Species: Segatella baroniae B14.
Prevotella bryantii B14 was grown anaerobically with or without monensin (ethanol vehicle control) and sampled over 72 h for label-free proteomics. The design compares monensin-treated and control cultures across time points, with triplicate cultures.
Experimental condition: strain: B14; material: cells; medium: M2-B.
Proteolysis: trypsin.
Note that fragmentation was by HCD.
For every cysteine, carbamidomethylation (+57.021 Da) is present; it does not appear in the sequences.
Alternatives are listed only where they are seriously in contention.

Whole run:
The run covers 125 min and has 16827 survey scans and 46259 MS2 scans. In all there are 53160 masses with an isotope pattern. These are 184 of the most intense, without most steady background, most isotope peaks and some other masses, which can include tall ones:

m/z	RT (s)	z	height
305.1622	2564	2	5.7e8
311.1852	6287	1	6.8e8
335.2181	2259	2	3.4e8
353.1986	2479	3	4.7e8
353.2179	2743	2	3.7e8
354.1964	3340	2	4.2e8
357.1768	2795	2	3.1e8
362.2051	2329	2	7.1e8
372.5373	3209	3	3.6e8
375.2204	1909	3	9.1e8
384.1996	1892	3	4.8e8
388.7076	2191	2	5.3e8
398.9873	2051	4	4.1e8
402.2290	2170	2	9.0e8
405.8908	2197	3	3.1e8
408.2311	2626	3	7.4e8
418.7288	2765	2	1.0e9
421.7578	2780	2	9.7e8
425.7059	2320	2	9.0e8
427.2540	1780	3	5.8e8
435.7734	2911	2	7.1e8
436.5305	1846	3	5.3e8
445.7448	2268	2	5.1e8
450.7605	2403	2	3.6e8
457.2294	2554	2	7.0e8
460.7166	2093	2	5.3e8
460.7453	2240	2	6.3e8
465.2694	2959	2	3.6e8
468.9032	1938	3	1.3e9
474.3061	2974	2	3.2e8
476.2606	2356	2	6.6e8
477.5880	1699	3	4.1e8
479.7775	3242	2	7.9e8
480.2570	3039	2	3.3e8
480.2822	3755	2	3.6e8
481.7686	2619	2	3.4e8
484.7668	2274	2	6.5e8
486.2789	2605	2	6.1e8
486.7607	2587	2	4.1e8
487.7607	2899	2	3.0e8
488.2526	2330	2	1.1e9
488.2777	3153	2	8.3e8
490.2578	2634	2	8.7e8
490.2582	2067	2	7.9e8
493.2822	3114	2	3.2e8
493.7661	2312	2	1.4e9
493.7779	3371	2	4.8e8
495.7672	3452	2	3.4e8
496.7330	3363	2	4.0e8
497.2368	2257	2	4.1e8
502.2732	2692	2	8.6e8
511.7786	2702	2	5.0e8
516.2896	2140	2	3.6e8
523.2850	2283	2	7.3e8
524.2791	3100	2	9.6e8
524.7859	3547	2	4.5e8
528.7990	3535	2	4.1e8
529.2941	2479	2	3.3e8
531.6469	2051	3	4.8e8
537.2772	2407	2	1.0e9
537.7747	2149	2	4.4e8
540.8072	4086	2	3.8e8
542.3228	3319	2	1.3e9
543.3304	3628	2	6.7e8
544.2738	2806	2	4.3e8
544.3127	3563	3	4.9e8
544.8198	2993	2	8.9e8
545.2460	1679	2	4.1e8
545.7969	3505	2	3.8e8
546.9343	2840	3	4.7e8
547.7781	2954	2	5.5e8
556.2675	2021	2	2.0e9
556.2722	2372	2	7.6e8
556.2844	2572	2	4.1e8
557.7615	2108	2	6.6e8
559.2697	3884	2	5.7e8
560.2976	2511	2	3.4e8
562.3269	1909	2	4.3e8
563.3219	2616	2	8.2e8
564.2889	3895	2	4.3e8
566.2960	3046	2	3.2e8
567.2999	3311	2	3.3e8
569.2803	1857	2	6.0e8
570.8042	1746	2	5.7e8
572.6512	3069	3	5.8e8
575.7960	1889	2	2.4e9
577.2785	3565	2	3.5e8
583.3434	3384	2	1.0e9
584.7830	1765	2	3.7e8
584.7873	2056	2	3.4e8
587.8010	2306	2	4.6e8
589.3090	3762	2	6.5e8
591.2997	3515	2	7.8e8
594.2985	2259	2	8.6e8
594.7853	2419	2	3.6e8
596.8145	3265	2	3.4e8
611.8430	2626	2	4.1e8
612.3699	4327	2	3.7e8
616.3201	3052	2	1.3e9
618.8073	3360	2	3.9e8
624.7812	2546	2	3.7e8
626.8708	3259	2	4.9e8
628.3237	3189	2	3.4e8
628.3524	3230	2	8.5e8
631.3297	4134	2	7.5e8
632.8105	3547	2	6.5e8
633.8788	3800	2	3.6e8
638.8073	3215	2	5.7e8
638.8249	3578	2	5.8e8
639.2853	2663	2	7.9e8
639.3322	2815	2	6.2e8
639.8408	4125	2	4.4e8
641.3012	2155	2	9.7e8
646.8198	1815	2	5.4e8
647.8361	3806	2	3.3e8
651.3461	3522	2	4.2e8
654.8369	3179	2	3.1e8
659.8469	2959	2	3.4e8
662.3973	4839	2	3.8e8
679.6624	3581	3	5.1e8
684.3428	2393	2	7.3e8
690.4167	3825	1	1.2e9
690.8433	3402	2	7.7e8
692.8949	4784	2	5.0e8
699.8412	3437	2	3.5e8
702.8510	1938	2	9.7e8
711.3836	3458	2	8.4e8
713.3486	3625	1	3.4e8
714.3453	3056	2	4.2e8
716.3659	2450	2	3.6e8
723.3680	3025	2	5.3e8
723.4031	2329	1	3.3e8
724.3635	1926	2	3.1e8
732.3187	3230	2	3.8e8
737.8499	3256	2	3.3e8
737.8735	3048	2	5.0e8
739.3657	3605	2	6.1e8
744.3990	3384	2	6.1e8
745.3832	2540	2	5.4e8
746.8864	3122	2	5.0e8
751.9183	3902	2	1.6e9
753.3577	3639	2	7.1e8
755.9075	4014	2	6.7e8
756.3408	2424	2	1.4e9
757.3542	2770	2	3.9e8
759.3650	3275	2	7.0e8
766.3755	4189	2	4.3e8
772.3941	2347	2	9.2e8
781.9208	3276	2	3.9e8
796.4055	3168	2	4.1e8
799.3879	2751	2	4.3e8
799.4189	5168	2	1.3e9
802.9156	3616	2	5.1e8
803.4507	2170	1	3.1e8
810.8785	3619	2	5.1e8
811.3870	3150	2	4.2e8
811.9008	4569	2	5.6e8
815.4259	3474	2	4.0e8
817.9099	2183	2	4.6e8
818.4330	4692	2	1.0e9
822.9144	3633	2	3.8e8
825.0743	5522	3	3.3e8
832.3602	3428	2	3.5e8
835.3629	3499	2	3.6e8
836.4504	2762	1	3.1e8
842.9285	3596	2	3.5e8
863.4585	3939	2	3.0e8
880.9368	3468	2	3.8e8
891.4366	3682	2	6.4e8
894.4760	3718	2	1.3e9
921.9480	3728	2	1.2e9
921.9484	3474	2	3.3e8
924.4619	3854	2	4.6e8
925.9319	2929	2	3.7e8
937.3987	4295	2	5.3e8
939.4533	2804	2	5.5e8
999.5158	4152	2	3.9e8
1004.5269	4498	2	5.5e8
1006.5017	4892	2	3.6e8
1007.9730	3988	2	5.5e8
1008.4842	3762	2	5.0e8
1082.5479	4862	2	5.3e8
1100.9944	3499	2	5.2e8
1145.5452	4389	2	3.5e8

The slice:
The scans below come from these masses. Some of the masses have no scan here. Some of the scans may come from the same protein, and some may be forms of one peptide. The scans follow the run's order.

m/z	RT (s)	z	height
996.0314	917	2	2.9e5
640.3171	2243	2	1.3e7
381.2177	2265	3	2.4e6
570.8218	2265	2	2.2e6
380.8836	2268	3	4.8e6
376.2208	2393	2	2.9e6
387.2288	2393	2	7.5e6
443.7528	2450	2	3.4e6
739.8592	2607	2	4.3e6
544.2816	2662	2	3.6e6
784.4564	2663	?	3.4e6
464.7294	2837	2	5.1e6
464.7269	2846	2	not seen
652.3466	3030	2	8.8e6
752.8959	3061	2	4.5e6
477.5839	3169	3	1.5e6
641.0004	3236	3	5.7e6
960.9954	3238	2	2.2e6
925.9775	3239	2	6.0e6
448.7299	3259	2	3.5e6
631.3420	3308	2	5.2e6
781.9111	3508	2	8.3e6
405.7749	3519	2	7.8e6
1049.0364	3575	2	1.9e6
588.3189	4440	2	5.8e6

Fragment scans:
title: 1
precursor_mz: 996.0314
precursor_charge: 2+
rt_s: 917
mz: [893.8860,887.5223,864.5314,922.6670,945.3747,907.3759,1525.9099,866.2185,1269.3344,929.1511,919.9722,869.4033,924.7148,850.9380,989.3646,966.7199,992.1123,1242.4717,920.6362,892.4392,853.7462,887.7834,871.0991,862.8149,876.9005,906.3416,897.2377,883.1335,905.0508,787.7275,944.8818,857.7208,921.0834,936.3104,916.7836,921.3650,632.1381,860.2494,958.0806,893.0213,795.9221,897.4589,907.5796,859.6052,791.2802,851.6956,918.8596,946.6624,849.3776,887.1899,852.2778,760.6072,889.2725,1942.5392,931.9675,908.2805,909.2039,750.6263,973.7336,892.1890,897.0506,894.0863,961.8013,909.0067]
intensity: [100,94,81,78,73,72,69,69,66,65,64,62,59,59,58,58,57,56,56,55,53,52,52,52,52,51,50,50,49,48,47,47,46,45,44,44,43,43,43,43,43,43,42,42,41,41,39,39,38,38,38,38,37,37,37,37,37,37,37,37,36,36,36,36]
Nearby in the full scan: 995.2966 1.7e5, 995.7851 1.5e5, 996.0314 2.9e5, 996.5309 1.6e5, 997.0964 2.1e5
ID: none found

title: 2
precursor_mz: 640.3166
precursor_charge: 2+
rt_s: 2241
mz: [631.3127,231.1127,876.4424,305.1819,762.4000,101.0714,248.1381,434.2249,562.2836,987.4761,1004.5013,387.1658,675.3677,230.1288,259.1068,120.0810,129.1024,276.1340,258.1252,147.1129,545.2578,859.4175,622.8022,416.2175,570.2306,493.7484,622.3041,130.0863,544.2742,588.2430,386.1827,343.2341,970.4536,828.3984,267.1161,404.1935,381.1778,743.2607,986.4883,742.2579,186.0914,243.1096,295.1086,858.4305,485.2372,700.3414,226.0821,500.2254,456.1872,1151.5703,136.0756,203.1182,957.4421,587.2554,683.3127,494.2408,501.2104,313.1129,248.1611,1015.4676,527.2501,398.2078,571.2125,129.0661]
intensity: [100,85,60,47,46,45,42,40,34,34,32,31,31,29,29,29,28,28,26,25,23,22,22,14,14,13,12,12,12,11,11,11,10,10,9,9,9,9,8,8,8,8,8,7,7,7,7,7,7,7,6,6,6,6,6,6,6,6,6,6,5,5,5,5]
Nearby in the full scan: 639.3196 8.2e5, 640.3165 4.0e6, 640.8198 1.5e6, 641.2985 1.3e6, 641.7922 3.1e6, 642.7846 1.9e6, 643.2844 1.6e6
ID: QFQNSLQEGTK, 99%
Fragment annotation: y1 at 147.1129, y2 at 248.1611, y3 at 305.1819, y4 at 434.2249, y5 at 562.2836, y6 at 675.3677, y7 at 762.4000, y8 at 876.4424, y9 at 1004.5013, y10 at 1151.5703, b2 at 276.1340, b3 at 404.1935, y1-H2O at 129.1024, y1-NH3 at 130.0863, y4-H2O at 416.2175, y5-H2O at 544.2742, y5-NH3 at 545.2578, y8-H2O at 858.4305, y8-NH3 at 859.4175, y9-H2O at 986.4883, y9-NH3 at 987.4761, y9-H2O++ at 493.7484, y9-NH3++ at 494.2408, b2-H2O at 258.1252, b2-NH3 at 259.1068, b3-H2O at 386.1827, b3-NH3 at 387.1658, b4-H2O at 500.2254, b4-NH3 at 501.2104, b5-H2O at 587.2554, b5-NH3 at 588.2430, b6-H2O at 700.3414, b7-H2O at 828.3984, b8-H2O at 957.4421, a1 at 101.0714, a2 at 248.1381, prec-H2O++ at 631.3127, QN internal at 243.1096, F immonium at 120.0810

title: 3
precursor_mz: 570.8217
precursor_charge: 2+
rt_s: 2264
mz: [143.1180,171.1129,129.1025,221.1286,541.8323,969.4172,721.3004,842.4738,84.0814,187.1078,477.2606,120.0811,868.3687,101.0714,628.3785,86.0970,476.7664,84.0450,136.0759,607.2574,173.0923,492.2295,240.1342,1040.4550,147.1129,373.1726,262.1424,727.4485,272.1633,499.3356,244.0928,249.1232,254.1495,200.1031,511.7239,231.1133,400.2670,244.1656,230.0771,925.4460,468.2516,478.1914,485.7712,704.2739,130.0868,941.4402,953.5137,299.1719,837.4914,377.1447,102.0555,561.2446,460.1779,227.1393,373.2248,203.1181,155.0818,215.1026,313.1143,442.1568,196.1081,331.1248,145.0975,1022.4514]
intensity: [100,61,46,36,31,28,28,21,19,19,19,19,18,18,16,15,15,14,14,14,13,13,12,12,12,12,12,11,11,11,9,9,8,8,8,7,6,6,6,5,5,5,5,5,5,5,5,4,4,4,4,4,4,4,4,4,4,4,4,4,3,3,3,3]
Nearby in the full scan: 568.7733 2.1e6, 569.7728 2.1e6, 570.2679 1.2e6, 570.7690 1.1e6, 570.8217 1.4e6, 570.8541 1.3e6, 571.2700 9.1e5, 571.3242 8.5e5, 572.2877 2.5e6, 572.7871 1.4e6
ID: GIQDVEVRPK, 99%
Fragment annotation: y1 at 147.1129, y2 at 244.1656, y3 at 400.2670, y4 at 499.3356, y5 at 628.3785, y6 at 727.4485, y7 at 842.4738, y8++ at 485.7712, b2 at 171.1129, b3 at 299.1719, y1-H2O at 129.1025, y1-NH3 at 130.0868, y2-NH3 at 227.1393, y8-NH3 at 953.5137, y8-H2O++ at 476.7664, y8-NH3++ at 477.2606, a2 at 143.1180, E-H2O immonium at 84.0450, K-NH3 immonium at 84.0814, L/I immonium at 86.0970, Q immonium at 101.0714, E immonium at 102.0555

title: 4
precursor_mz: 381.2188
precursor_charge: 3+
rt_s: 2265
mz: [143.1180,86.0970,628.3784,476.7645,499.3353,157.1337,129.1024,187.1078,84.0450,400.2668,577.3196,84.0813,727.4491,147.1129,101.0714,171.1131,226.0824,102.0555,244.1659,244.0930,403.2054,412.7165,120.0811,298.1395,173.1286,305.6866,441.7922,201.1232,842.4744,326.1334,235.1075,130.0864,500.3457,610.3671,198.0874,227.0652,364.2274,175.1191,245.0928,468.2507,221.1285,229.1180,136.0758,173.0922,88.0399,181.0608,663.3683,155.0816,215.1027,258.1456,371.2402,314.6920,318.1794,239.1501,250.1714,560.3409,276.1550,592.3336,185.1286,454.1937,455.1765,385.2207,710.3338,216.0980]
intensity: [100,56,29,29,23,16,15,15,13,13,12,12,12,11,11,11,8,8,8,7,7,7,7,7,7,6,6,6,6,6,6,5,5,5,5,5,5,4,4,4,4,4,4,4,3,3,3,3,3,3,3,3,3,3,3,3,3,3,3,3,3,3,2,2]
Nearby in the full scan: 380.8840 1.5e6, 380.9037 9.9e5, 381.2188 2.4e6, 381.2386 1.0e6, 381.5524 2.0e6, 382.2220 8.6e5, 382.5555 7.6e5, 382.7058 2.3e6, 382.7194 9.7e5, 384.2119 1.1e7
ID: GIQDVEVRPK picked at isotope +1, 99%
Fragment annotation: y1 at 147.1129, y2 at 244.1659, y3 at 400.2668, y4 at 499.3353, y4++ at 250.1714, y5 at 628.3784, y5++ at 314.6920, y6 at 727.4491, y6++ at 364.2274, y7 at 842.4744, b2 at 171.1131, y1-H2O at 129.1024, y1-NH3 at 130.0864, y5-H2O at 610.3671, y5-H2O++ at 305.6866, y8-H2O++ at 476.7645, a2 at 143.1180, DV-CO internal at 187.1078, VE-CO internal at 201.1232, DV internal at 215.1027, QD-CO internal at 216.0980, VE internal at 229.1180, QD internal at 244.0930, EVR internal at 385.2207, E-H2O immonium at 84.0450, K-NH3 immonium at 84.0813, L/I immonium at 86.0970, D immonium at 88.0399, Q immonium at 101.0714, E immonium at 102.0555

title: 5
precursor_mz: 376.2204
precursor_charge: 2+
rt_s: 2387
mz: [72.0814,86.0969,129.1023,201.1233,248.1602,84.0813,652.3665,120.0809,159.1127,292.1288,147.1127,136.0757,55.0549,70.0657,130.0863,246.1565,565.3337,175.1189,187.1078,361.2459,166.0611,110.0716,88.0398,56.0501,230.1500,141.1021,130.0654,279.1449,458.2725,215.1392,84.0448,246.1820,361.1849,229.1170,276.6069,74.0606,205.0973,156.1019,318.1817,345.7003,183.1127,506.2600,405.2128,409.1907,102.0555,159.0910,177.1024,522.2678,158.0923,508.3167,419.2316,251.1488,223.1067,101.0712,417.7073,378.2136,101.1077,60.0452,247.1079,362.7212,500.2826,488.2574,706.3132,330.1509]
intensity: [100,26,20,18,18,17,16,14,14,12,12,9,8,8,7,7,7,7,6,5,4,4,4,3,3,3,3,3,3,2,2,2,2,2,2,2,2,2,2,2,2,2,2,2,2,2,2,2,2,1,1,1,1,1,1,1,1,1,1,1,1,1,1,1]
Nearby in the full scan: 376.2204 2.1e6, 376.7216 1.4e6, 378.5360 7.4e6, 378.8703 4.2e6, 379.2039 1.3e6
ID: VSGFITK, 99%
Fragment annotation: y1 at 147.1127, y2 at 248.1602, y3 at 361.2459, y4 at 508.3167, y5 at 565.3337, y6 at 652.3665, b2 at 187.1078, y1-H2O at 129.1023, y1-NH3 at 130.0863, y2-H2O at 230.1500, a2 at 159.1127, GF-CO internal at 177.1024, GF internal at 205.0973, IT internal at 215.1392, SGF internal at 292.1288, GFI internal at 318.1817, SGFI internal at 405.2128, GFIT internal at 419.2316, S immonium at 60.0452, V immonium at 72.0814, T immonium at 74.0606, K-NH3 immonium at 84.0813, L/I immonium at 86.0969, K immonium at 101.1077, F immonium at 120.0809

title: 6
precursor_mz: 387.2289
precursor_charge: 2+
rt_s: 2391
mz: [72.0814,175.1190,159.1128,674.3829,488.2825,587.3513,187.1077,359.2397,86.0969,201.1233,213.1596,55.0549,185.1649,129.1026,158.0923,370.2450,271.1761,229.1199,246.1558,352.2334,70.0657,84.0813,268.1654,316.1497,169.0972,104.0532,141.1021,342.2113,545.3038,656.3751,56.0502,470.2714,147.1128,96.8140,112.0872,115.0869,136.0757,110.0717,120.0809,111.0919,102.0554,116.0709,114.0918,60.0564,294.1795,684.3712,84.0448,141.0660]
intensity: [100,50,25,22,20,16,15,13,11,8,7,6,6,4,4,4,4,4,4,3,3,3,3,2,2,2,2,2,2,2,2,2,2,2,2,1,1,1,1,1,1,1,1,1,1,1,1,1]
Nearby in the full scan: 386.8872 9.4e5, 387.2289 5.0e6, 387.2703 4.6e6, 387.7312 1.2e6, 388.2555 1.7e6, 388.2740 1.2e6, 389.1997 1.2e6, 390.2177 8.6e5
ID: VSVEIAR, 99%
Fragment annotation: y1 at 175.1190, y2 at 246.1558, y3 at 359.2397, y4 at 488.2825, y5 at 587.3513, y5++ at 294.1795, y6 at 674.3829, b2 at 187.1077, y1-NH3 at 158.0923, y3-NH3 at 342.2113, y4-H2O at 470.2714, y6-H2O at 656.3751, b2-H2O at 169.0972, b3-H2O at 268.1654, a2 at 159.1128, VE-CO internal at 201.1233, VE internal at 229.1199, SVE internal at 316.1497, V immonium at 72.0814, E-H2O immonium at 84.0448, L/I immonium at 86.0969, E immonium at 102.0554, R-NH3 immonium at 112.0872

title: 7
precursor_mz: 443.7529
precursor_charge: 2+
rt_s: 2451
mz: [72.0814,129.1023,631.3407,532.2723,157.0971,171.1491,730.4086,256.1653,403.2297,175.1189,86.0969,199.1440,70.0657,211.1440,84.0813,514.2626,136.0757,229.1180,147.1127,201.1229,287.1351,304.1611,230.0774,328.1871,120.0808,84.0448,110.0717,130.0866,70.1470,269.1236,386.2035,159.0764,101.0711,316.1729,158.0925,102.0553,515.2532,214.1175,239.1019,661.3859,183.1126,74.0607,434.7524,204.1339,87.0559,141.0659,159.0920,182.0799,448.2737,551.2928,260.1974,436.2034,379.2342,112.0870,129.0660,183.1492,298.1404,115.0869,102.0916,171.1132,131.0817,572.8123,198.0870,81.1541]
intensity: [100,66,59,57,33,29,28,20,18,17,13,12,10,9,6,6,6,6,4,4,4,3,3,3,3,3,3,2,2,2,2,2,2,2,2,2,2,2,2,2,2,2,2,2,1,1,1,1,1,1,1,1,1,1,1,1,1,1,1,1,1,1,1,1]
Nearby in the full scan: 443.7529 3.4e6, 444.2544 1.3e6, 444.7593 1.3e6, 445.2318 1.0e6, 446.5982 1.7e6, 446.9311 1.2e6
ID: GVVVEVER, 99%
Fragment annotation: y1 at 175.1189, y2 at 304.1611, y3 at 403.2297, y4 at 532.2723, y5 at 631.3407, y5++ at 316.1729, y6 at 730.4086, b2 at 157.0971, b3 at 256.1653, y1-NH3 at 158.0925, y2-NH3 at 287.1351, y3-NH3 at 386.2035, y4-H2O at 514.2626, a2 at 129.1023, prec-H2O++ at 434.7524, VV-CO internal at 171.1491, VV internal at 199.1440, VE-CO internal at 201.1229, VE internal at 229.1180, VVE internal at 328.1871, V immonium at 72.0814, E-H2O immonium at 84.0448, E immonium at 102.0553, R-NH3 immonium at 112.0870

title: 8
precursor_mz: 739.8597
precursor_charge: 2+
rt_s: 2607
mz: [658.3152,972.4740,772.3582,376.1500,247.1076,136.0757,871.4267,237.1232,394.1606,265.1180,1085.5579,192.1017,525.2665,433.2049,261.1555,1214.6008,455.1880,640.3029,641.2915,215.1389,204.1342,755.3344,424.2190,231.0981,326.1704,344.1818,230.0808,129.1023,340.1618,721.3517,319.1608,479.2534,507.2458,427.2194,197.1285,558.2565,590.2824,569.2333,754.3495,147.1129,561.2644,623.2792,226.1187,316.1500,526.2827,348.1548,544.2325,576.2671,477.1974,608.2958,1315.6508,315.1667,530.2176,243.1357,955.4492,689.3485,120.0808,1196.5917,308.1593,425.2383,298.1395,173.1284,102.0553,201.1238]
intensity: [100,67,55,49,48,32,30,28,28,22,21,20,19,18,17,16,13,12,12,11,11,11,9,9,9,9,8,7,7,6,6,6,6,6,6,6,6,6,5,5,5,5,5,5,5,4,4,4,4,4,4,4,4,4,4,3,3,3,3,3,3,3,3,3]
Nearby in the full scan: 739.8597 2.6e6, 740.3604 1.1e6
ID: YTEITVNPQNDGK, 99%
Fragment annotation: y1 at 147.1129, y2 at 204.1342, y3 at 319.1608, y4 at 433.2049, y5 at 561.2644, y6 at 658.3152, y7 at 772.3582, y8 at 871.4267, y9 at 972.4740, y10 at 1085.5579, y11 at 1214.6008, y12 at 1315.6508, b2 at 265.1180, b3 at 394.1606, b4 at 507.2458, b5 at 608.2958, y1-H2O at 129.1023, y5-NH3 at 544.2325, y6-H2O at 640.3029, y6-NH3 at 641.2915, y7-H2O at 754.3495, y7-NH3 at 755.3344, y9-NH3 at 955.4492, y11-H2O at 1196.5917, b2-H2O at 247.1076, b3-H2O at 376.1500, b5-H2O at 590.2824, b6-H2O at 689.3485, a2 at 237.1232, a4 at 479.2534, TV-CO internal at 173.1284, IT-H2O internal at 197.1285, TV internal at 201.1238, IT internal at 215.1389, PQ internal at 226.1187, TE internal at 231.0981, EI internal at 243.1357, TVN internal at 315.1667, TEI-H2O internal at 326.1704, NPQ internal at 340.1618, TEI internal at 344.1818, PQND internal at 455.1880, E immonium at 102.0553, Y immonium at 136.0757

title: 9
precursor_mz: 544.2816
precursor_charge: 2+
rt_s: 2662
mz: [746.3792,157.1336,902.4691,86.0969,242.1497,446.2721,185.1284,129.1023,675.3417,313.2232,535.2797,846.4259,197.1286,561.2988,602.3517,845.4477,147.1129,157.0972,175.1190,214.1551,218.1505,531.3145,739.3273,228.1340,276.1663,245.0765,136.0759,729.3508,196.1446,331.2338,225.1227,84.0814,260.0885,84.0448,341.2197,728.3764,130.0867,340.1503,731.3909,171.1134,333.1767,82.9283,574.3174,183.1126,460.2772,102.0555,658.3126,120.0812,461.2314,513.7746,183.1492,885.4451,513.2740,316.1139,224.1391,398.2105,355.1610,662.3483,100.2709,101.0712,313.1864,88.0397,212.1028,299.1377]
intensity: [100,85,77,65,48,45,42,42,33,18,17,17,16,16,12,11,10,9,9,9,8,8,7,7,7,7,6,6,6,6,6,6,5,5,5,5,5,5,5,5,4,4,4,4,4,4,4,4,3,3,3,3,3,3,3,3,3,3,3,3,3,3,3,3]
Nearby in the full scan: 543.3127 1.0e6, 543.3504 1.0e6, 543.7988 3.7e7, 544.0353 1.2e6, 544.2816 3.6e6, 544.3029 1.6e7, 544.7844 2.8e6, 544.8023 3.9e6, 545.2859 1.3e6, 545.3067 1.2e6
ID: QLDEAAELAK, 90%
Fragment annotation: y1 at 147.1129, y2 at 218.1505, y3 at 331.2338, y4 at 460.2772, y5 at 531.3145, y6 at 602.3517, y7 at 731.3909, y8 at 846.4259, b2 at 242.1497, y1-H2O at 129.1023, y1-NH3 at 130.0867, y3-H2O at 313.2232, b2-H2O at 224.1391, b2-NH3 at 225.1227, b3-NH3 at 340.1503, b7-H2O at 739.3273, a1 at 101.0712, a2 at 214.1551, prec-H2O++ at 535.2797, DEA internal at 316.1139, E-H2O immonium at 84.0448, K-NH3 immonium at 84.0814, L/I immonium at 86.0969, D immonium at 88.0397, E immonium at 102.0555
Apparently also in the isolation window: ALGVANDGITR [z=2] - y1 at 175.1190, b2 at 185.1284, y2 at 276.1663, b4 at 341.2197, y4 at 446.2721, y5 at 561.2988, y6 at 675.3417, y7 at 746.3792, y8 at 845.4477, y9 at 902.4691

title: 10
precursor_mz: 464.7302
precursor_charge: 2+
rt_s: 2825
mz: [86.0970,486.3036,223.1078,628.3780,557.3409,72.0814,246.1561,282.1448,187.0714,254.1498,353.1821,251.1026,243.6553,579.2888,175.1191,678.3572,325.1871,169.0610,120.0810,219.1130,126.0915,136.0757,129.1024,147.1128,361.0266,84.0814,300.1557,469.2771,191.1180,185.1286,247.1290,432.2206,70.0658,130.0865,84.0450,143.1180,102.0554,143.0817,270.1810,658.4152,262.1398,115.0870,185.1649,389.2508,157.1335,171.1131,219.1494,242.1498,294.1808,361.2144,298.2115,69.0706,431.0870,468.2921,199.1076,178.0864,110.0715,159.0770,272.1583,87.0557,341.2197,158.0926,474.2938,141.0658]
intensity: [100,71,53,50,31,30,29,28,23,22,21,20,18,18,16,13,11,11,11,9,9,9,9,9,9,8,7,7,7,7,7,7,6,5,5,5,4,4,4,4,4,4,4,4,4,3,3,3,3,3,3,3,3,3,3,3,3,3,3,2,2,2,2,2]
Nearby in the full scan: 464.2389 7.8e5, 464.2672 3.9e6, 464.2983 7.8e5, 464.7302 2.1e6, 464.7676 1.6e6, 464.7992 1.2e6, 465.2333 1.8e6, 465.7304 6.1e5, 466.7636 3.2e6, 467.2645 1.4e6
ID: SYVFADAR, 99%
Fragment annotation: y1 at 175.1191, y2 at 246.1561, y4 at 432.2206, y5 at 579.2888, y6 at 678.3572, b2 at 251.1026, y1-NH3 at 158.0926, a2 at 223.1078, V immonium at 72.0814, F immonium at 120.0810, Y immonium at 136.0757

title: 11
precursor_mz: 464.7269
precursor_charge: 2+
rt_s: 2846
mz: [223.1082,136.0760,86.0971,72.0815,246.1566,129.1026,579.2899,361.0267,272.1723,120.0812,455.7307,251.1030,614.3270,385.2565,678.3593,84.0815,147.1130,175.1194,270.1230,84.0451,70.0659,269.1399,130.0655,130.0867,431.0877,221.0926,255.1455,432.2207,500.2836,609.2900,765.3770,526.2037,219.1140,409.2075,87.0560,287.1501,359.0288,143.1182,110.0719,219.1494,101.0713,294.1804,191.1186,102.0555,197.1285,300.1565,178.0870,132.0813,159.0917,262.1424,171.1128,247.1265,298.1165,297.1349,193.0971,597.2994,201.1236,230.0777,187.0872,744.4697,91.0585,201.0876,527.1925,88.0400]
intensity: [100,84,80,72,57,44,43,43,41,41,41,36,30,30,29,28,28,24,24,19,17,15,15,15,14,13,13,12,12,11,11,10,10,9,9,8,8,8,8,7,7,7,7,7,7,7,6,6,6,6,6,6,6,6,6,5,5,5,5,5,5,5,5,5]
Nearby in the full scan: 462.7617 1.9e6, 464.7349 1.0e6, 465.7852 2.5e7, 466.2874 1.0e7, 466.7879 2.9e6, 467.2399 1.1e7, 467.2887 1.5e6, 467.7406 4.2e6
Same precursor as scan 10 and at about the same time. The peaks in common include that scan's b2, y1, y2, y4, y5 and y6.
ID: SYVFADAR, 90%
Fragment annotation: y1 at 175.1194, y2 at 246.1566, y4 at 432.2207, y5 at 579.2899, y6 at 678.3593, b2 at 251.1030, a2 at 223.1082, FA-CO internal at 191.1186, FA internal at 219.1140, V immonium at 72.0815, D immonium at 88.0400, F immonium at 120.0812, Y immonium at 136.0760

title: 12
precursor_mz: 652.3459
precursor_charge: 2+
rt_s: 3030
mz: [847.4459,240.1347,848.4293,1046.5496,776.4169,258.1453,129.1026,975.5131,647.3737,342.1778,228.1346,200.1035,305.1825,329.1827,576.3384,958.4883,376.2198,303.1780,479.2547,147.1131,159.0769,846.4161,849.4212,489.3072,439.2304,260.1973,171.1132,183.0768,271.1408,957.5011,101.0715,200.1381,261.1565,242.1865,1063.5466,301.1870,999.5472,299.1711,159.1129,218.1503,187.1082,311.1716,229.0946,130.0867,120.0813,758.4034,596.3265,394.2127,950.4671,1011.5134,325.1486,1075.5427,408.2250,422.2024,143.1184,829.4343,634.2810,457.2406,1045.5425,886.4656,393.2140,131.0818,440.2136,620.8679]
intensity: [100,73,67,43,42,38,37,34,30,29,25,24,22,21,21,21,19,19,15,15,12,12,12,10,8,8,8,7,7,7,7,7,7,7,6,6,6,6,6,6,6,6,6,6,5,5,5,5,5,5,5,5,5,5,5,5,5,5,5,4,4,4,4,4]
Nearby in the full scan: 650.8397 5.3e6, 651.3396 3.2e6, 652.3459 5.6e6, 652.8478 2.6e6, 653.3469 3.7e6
ID: ASVAQAEASLASAK, 99%
Fragment annotation: y1 at 147.1131, y2 at 218.1503, y3 at 305.1825, y4 at 376.2198, y5 at 489.3072, y6 at 576.3384, y7 at 647.3737, y8 at 776.4169, y9 at 847.4459, y10 at 975.5131, y11 at 1046.5496, b2 at 159.0769, b3 at 258.1453, b4 at 329.1827, b5 at 457.2406, y1-H2O at 129.1026, y1-NH3 at 130.0867, y2-H2O at 200.1381, y8-H2O at 758.4034, y10-H2O at 957.5011, y10-NH3 at 958.4883, y10-H2O++ at 479.2547, b3-H2O at 240.1347, b4-H2O at 311.1716, b5-H2O at 439.2304, b5-NH3 at 440.2136, a2 at 131.0818, a4 at 301.1870, VA-CO internal at 143.1184, SV-CO internal at 159.1129, VA internal at 171.1132, SV internal at 187.1082, AQ internal at 200.1035, AQA internal at 271.1408, VAQ internal at 299.1711, Q immonium at 101.0715

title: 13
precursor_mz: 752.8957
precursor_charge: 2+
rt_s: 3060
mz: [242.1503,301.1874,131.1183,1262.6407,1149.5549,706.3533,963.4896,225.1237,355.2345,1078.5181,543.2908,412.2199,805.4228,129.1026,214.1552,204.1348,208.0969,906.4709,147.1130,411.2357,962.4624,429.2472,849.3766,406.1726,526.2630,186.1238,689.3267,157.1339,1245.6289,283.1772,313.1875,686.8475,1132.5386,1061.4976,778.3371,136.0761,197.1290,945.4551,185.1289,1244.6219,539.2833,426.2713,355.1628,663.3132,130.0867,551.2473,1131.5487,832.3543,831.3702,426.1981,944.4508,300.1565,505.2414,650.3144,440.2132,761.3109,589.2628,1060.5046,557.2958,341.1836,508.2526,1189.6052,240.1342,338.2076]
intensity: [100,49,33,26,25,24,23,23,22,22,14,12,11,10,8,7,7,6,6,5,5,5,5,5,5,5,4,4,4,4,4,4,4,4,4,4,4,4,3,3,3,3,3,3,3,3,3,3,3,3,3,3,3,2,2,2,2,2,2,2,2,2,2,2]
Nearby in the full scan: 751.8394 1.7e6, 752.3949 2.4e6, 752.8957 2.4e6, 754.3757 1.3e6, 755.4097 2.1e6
ID: LQLADGTVYNQPGK picked at isotope +1, 99%
Fragment annotation: y1 at 147.1130, y2 at 204.1348, y3 at 301.1874, y4 at 429.2472, y5 at 543.2908, y6 at 706.3533, y7 at 805.4228, y8 at 906.4709, y9 at 963.4896, y10 at 1078.5181, y11 at 1149.5549, y12 at 1262.6407, b2 at 242.1503, b3 at 355.2345, b4 at 426.2713, y1-H2O at 129.1026, y1-NH3 at 130.0867, y2-H2O at 186.1238, y3-H2O at 283.1772, y4-H2O at 411.2357, y4-NH3 at 412.2199, y5-NH3 at 526.2630, y6-NH3 at 689.3267, y10-H2O at 1060.5046, y10-NH3 at 1061.4976, y11-H2O at 1131.5487, y11-NH3 at 1132.5386, y12-H2O at 1244.6219, y13-H2O++ at 686.8475, b2-NH3 at 225.1237, b3-NH3 at 338.2076, a2 at 214.1552, LA-CO internal at 157.1339, LA internal at 185.1289, LAD internal at 300.1565, QLA internal at 313.1875, YNQ internal at 406.1726, VYNQ internal at 505.2414, Y immonium at 136.0761, y12-H2O M+1 at 1245.6289

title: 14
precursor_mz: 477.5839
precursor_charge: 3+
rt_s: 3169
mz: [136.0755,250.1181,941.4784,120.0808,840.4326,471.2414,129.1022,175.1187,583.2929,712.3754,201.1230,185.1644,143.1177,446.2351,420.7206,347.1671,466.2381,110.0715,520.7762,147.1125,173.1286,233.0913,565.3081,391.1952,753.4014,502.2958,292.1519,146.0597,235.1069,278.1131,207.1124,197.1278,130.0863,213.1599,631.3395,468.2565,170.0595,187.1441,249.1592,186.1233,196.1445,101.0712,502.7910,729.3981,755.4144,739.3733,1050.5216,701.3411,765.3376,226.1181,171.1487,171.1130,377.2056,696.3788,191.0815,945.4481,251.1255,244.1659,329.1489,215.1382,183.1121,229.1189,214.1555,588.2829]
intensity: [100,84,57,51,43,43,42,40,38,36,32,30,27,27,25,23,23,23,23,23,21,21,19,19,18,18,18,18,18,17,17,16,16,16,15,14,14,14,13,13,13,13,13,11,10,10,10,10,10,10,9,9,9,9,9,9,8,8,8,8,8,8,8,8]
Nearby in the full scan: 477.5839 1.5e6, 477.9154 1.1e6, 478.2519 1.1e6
ID: NYIVTSGLHVGDR, 99%
Fragment annotation: y1 at 175.1187, y3 at 347.1671, y4 at 446.2351, y5 at 583.2929, y5++ at 292.1519, y6 at 696.3788, y7 at 753.4014, y7++ at 377.2056, y8 at 840.4326, y8++ at 420.7206, y9 at 941.4784, y9++ at 471.2414, y10++ at 520.7762, b2 at 278.1131, b3 at 391.1952, a2 at 250.1181, GL-CO internal at 143.1177, GL internal at 171.1130, VT-CO internal at 173.1286, VT-H2O internal at 183.1121, IV-CO internal at 185.1644, VT internal at 201.1230, IV internal at 213.1599, H immonium at 110.0715, Y immonium at 136.0755

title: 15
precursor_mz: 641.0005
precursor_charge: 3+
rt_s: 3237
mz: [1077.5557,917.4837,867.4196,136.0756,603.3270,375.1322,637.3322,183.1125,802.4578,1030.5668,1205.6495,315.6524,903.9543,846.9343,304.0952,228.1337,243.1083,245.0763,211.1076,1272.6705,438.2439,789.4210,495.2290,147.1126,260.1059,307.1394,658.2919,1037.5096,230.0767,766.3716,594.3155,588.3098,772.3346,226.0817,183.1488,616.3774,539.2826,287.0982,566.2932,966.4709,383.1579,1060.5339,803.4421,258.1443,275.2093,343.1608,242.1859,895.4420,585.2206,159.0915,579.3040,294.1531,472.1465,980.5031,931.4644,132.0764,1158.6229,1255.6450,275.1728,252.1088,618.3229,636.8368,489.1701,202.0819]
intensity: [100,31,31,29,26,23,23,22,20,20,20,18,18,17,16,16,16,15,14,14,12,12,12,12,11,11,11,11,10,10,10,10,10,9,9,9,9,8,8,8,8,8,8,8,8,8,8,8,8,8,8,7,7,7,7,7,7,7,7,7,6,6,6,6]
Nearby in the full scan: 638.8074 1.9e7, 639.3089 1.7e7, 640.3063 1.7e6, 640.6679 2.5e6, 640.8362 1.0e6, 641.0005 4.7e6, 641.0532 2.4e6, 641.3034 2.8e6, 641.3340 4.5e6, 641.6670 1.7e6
ID: LNDGMAIKPITEAQYQK picked at isotope +1, 99%
Fragment annotation: y1 at 147.1126, y2 at 275.1728, y4 at 566.2932, y5 at 637.3322, y6 at 766.3716, y7 at 867.4196, y8 at 980.5031, y9 at 1077.5557, y9++ at 539.2826, y10 at 1205.6495, y10++ at 603.3270, y14++ at 789.4210, y15++ at 846.9343, y16++ at 903.9543, b2 at 228.1337, b3 at 343.1608, y2-NH3 at 258.1443, y9-NH3 at 1060.5339, y16-NH3++ at 895.4420, b2-NH3 at 211.1076, b4-NH3 at 383.1579, ND-CO internal at 202.0819, ND internal at 230.0767, IK internal at 242.1859, GMA internal at 260.1059, NDG internal at 287.0982, DGM internal at 304.0952, DGMA internal at 375.1322, Y immonium at 136.0756

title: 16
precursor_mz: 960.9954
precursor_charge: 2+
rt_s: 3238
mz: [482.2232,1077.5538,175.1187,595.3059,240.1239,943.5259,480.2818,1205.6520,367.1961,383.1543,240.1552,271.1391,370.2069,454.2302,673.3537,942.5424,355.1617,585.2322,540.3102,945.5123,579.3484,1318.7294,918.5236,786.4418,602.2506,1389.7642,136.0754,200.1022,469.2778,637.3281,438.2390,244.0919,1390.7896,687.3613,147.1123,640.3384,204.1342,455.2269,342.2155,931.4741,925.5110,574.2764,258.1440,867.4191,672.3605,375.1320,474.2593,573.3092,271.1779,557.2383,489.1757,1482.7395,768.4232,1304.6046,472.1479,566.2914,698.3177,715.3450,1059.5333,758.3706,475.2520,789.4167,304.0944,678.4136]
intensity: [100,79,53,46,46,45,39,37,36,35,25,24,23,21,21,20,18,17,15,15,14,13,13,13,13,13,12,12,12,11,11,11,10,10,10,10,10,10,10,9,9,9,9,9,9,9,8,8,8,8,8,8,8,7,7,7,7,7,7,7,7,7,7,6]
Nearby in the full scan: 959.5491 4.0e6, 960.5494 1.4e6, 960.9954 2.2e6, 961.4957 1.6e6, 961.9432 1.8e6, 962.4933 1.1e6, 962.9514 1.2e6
ID: LNDGMAIKPITEAQYQK picked at isotope +1, 99%
Fragment annotation: y1 at 147.1123, y3 at 438.2390, y4 at 566.2914, y5 at 637.3281, y7 at 867.4191, y9 at 1077.5538, y10 at 1205.6520, y11 at 1318.7294, y12 at 1389.7642, y14++ at 789.4167, b6 at 602.2506, b7 at 715.3450, b14 at 1482.7395, y2-NH3 at 258.1440, y9-H2O at 1059.5333, b4-NH3 at 383.1543, b6-NH3 at 585.2322, b7-NH3 at 698.3177, DGM internal at 304.0944, DGMA internal at 375.1320, Y immonium at 136.0754

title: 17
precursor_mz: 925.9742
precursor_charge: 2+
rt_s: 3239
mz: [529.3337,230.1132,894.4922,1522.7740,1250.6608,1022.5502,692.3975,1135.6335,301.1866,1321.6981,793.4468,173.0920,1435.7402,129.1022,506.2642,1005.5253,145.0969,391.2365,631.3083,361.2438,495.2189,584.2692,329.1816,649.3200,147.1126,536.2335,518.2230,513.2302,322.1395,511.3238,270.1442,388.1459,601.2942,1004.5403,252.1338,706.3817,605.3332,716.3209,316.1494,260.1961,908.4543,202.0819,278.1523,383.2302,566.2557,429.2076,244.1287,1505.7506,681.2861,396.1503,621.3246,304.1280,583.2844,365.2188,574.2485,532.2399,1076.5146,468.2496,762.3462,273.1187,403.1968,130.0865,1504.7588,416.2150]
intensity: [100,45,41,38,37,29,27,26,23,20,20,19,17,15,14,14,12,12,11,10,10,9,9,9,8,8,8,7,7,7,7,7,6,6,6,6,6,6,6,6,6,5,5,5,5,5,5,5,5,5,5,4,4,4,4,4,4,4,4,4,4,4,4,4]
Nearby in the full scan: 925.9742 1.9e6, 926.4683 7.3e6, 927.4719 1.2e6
ID: TAGVSNADLQTTYPATIK, 99%
Fragment annotation: y1 at 147.1126, y2 at 260.1961, y3 at 361.2438, y5 at 529.3337, y6 at 692.3975, y7 at 793.4468, y8 at 894.4922, y9 at 1022.5502, y10 at 1135.6335, y11 at 1250.6608, y12 at 1321.6981, y13 at 1435.7402, y14 at 1522.7740, b2 at 173.0920, b3 at 230.1132, b4 at 329.1816, b5 at 416.2150, b7 at 601.2942, b8 at 716.3209, y1-H2O at 129.1022, y1-NH3 at 130.0865, y5-H2O at 511.3238, y9-H2O at 1004.5403, y9-NH3 at 1005.5253, y14-H2O at 1504.7588, y14-NH3 at 1505.7506, b6-NH3 at 513.2302, b7-H2O at 583.2844, b7-NH3 at 584.2692, a2 at 145.0969, a4 at 301.1866, SN internal at 202.0819, GVS internal at 244.1287, PAT-H2O internal at 252.1338, PAT internal at 270.1442, SNA internal at 273.1187, PATI internal at 383.2302, SNAD internal at 388.1459

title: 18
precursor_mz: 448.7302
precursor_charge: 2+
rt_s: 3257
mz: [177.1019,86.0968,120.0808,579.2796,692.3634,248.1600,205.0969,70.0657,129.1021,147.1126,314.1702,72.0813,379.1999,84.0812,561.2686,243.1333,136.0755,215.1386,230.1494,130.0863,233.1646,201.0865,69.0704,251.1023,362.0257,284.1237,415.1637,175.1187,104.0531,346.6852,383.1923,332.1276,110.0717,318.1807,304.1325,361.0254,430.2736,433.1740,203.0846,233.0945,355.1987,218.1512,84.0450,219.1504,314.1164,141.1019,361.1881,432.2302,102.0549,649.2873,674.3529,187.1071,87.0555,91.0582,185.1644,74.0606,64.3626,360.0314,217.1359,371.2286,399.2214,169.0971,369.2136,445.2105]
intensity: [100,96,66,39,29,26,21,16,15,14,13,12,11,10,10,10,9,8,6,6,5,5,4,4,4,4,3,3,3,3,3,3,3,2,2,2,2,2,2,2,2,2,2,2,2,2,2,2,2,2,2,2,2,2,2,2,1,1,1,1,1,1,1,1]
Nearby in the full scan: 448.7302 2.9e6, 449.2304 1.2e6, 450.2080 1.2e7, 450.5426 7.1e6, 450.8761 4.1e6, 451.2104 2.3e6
ID: GFIEAMTK, 75%
Fragment annotation: y1 at 147.1126, y2 at 248.1600, y3 at 379.1999, y5 at 579.2796, y6 at 692.3634, y6++ at 346.6852, b2 at 205.0969, b3 at 318.1807, y1-H2O at 129.1021, y1-NH3 at 130.0863, y2-H2O at 230.1494, y3-H2O at 361.1881, y4-H2O at 432.2302, y5-H2O at 561.2686, y6-H2O at 674.3529, a2 at 177.1019, EA internal at 201.0865, AM internal at 203.0846, IE-CO internal at 215.1386, MT internal at 233.0945, IE internal at 243.1333, AMT internal at 304.1325, EAM-H2O internal at 314.1164, IEA internal at 314.1702, EAM internal at 332.1276, EAMT internal at 433.1740, IEAM internal at 445.2105, T immonium at 74.0606, E-H2O immonium at 84.0450, K-NH3 immonium at 84.0812, L/I immonium at 86.0968, E immonium at 102.0549, M immonium at 104.0531, F immonium at 120.0808

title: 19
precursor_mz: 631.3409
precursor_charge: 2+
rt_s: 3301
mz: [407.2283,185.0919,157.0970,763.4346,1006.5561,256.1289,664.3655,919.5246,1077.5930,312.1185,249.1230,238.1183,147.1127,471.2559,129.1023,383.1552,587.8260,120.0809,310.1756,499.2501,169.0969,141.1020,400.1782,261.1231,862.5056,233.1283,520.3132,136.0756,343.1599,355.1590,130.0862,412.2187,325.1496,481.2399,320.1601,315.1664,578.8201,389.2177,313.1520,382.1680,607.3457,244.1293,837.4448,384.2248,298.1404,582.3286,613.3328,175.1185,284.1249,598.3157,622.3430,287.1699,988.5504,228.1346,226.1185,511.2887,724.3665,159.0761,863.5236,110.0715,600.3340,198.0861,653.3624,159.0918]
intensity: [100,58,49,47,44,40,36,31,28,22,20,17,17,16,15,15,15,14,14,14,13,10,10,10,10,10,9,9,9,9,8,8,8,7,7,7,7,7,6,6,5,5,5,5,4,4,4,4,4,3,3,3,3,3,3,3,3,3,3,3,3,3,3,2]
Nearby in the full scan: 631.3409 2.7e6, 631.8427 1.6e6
ID: SPASGVVGSLPYK, 99%
Fragment annotation: y1 at 147.1127, y2 at 310.1756, y3 at 407.2283, y4 at 520.3132, y5 at 607.3457, y6 at 664.3655, y7 at 763.4346, y8 at 862.5056, y9 at 919.5246, y10 at 1006.5561, y11 at 1077.5930, y12++ at 587.8260, b2 at 185.0919, b3 at 256.1289, b4 at 343.1599, b5 at 400.1782, b6 at 499.2501, b7 at 598.3157, y1-H2O at 129.1023, y1-NH3 at 130.0862, y3-H2O at 389.2177, y10-H2O at 988.5504, y12-H2O++ at 578.8201, b3-H2O at 238.1183, b4-H2O at 325.1496, b5-H2O at 382.1680, b6-H2O at 481.2399, b9-H2O at 724.3665, b10-H2O at 837.4448, a2 at 157.0970, a3 at 228.1346, a4 at 315.1664, a6 at 471.2559, prec-H2O++ at 622.3430, PA-CO internal at 141.1020, AS internal at 159.0761, PA internal at 169.0969, SGV-H2O internal at 226.1185, PY-CO internal at 233.1283, SGV internal at 244.1293, PY internal at 261.1231, PASG internal at 313.1520, PASGV internal at 412.2187, PASGVV internal at 511.2887, Y immonium at 136.0756

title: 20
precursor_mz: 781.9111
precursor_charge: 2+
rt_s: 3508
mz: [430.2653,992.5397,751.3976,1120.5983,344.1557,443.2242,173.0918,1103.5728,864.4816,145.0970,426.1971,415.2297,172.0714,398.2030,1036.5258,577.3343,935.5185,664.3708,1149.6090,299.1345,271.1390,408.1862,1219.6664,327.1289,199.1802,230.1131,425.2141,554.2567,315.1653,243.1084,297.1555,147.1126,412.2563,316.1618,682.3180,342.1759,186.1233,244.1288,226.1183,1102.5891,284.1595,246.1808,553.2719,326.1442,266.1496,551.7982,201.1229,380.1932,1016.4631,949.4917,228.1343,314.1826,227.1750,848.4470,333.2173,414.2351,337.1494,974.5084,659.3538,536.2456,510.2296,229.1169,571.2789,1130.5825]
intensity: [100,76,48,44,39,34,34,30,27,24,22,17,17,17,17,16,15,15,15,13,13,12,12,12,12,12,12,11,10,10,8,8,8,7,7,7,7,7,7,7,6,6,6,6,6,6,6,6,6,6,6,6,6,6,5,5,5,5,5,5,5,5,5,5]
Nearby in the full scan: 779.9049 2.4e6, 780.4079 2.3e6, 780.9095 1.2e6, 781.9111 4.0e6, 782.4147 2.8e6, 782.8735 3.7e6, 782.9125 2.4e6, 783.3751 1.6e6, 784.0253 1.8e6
ID: TAGNVQGAISSFPSVK, 99%
Fragment annotation: y1 at 147.1126, y2 at 246.1808, y4 at 430.2653, y5 at 577.3343, y6 at 664.3708, y7 at 751.3976, y8 at 864.4816, y9 at 935.5185, y10 at 992.5397, y11 at 1120.5983, y12 at 1219.6664, b2 at 173.0918, b3 at 230.1131, b4 at 344.1557, b5 at 443.2242, b6 at 571.2789, y4-H2O at 412.2563, y11-H2O at 1102.5891, y11-NH3 at 1103.5728, y11-H2O++ at 551.7982, b4-H2O at 326.1442, b4-NH3 at 327.1289, b5-H2O at 425.2141, b5-NH3 at 426.1971, b6-H2O at 553.2719, b6-NH3 at 554.2567, b8-NH3 at 682.3180, a2 at 145.0970, a4 at 316.1618, a5 at 415.2297, GN internal at 172.0714, IS internal at 201.1229, VQ internal at 228.1343, AGN internal at 243.1084, PSV-H2O internal at 266.1496, GNV internal at 271.1390, PSV internal at 284.1595, NVQ internal at 342.1759

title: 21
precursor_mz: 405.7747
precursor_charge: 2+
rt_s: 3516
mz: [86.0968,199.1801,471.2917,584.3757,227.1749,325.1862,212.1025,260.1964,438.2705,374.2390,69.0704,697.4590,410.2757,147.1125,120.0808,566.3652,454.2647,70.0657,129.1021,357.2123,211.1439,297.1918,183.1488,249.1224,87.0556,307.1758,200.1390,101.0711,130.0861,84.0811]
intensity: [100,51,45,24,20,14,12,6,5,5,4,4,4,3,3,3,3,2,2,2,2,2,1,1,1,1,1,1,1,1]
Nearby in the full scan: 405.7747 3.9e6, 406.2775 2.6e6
ID: IIIPNIK, 99%
Fragment annotation: y1 at 147.1125, y2 at 260.1964, y3 at 374.2390, y4 at 471.2917, y5 at 584.3757, y6 at 697.4590, b2 at 227.1749, y1-H2O at 129.1021, y1-NH3 at 130.0861, y3-NH3 at 357.2123, y4-NH3 at 454.2647, a2 at 199.1801, IP-CO internal at 183.1488, IP internal at 211.1439, PN internal at 212.1025, IPN internal at 325.1862, IIPN internal at 438.2705, P immonium at 70.0657, K-NH3 immonium at 84.0811, L/I immonium at 86.0968, N immonium at 87.0556

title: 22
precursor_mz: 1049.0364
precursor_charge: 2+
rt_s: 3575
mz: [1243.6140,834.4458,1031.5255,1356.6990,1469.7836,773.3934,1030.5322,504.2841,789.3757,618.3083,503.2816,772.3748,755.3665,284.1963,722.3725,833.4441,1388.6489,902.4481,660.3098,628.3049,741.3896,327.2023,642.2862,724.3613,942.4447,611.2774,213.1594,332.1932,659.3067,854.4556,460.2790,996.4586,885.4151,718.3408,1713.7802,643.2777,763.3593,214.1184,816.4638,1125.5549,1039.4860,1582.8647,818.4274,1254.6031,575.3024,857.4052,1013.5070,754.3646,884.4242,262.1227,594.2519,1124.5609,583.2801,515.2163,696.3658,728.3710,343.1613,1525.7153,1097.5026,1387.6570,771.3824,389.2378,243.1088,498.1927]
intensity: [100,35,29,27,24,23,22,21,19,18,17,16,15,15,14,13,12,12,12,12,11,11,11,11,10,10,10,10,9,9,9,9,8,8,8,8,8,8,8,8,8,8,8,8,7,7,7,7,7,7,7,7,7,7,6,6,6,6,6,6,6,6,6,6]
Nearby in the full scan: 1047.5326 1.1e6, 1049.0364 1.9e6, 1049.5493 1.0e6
ID: GSQNQIIIPQEATVEVQDK, 90%
Fragment annotation: y5 at 618.3083, y7 at 818.4274, y11 at 1243.6140, y12 at 1356.6990, y13 at 1469.7836, y14 at 1582.8647, b5 at 515.2163, b6 at 628.3049, b7 at 741.3896, b5-NH3 at 498.1927, b6-NH3 at 611.2774, b7-NH3 at 724.3613, VQD internal at 343.1613

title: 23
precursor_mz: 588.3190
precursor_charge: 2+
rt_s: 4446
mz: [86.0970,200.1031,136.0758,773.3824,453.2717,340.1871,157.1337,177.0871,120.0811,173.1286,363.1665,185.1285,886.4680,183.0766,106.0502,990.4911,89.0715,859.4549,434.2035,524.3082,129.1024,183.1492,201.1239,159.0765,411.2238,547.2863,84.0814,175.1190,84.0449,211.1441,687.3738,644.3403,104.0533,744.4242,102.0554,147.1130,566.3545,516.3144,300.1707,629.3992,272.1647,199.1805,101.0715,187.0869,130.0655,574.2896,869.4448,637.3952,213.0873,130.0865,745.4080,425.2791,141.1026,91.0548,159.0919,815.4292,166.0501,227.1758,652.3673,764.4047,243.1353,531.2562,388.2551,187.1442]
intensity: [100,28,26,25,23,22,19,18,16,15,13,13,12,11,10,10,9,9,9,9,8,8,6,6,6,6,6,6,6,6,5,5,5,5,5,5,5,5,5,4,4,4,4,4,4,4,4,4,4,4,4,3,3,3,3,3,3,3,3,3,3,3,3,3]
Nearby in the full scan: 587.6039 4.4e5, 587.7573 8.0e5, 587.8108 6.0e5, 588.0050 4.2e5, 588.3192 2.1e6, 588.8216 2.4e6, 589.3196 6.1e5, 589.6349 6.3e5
ID: unidentified

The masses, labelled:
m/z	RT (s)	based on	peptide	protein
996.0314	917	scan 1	unassigned	-
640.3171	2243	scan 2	QFQNSLQEGTK	yajC
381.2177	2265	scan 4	GIQDVEVRPK picked at isotope +1	mtrC
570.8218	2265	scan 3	GIQDVEVRPK	mtrC
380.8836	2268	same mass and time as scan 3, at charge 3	GIQDVEVRPK	mtrC
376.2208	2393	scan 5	VSGFITK	mtrC
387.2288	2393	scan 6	VSVEIAR	yajC
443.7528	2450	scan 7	GVVVEVER	yajC
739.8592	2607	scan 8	YTEITVNPQNDGK	mtrC
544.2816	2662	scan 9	QLDEAAELAK	mtrC
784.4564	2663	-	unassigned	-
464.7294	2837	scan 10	SYVFADAR	yajC
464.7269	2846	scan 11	SYVFADAR	yajC
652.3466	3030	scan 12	ASVAQAEASLASAK	mtrC
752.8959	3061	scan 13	LQLADGTVYNQPGK picked at isotope +1	mtrC
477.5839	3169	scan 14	NYIVTSGLHVGDR	mtrC
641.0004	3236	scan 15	LNDGMAIKPITEAQYQK picked at isotope +1	mtrC
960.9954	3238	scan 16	LNDGMAIKPITEAQYQK picked at isotope +1	mtrC
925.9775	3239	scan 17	TAGVSNADLQTTYPATIK	mtrC
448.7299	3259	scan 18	GFIEAMTK (uncertain)	mtrC, if the peptide is right
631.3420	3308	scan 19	SPASGVVGSLPYK	mtrC
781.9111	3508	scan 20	TAGNVQGAISSFPSVK	mtrC
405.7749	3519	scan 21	IIIPNIK	mtrC
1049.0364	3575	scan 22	GSQNQIIIPQEATVEVQDK	mtrC
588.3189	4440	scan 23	unassigned	-

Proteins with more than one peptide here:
- Scans 2, 6, 7, 10 and 11: 4 peptides of Sec translocon accessory complex subunit YajC (yajC, D8DUQ7, Segatella baroniae). These scans cover residues 46-56 and 77-99 of its 105 residues.
- Scans 3, 4, 5, 8, 9, 12, 13, 14, 15, 16, 17, 19, 20, 21 and 22: 13 peptides of Multidrug resistance protein, AcrA/AcrE family (mtrC, D8DVS2, Segatella baroniae). These scans cover residues 36-70, 147-160, 170-182, 221-250, 286-311, 325-350 and 359-385 of its 399 residues. Scan 18 may belong here too.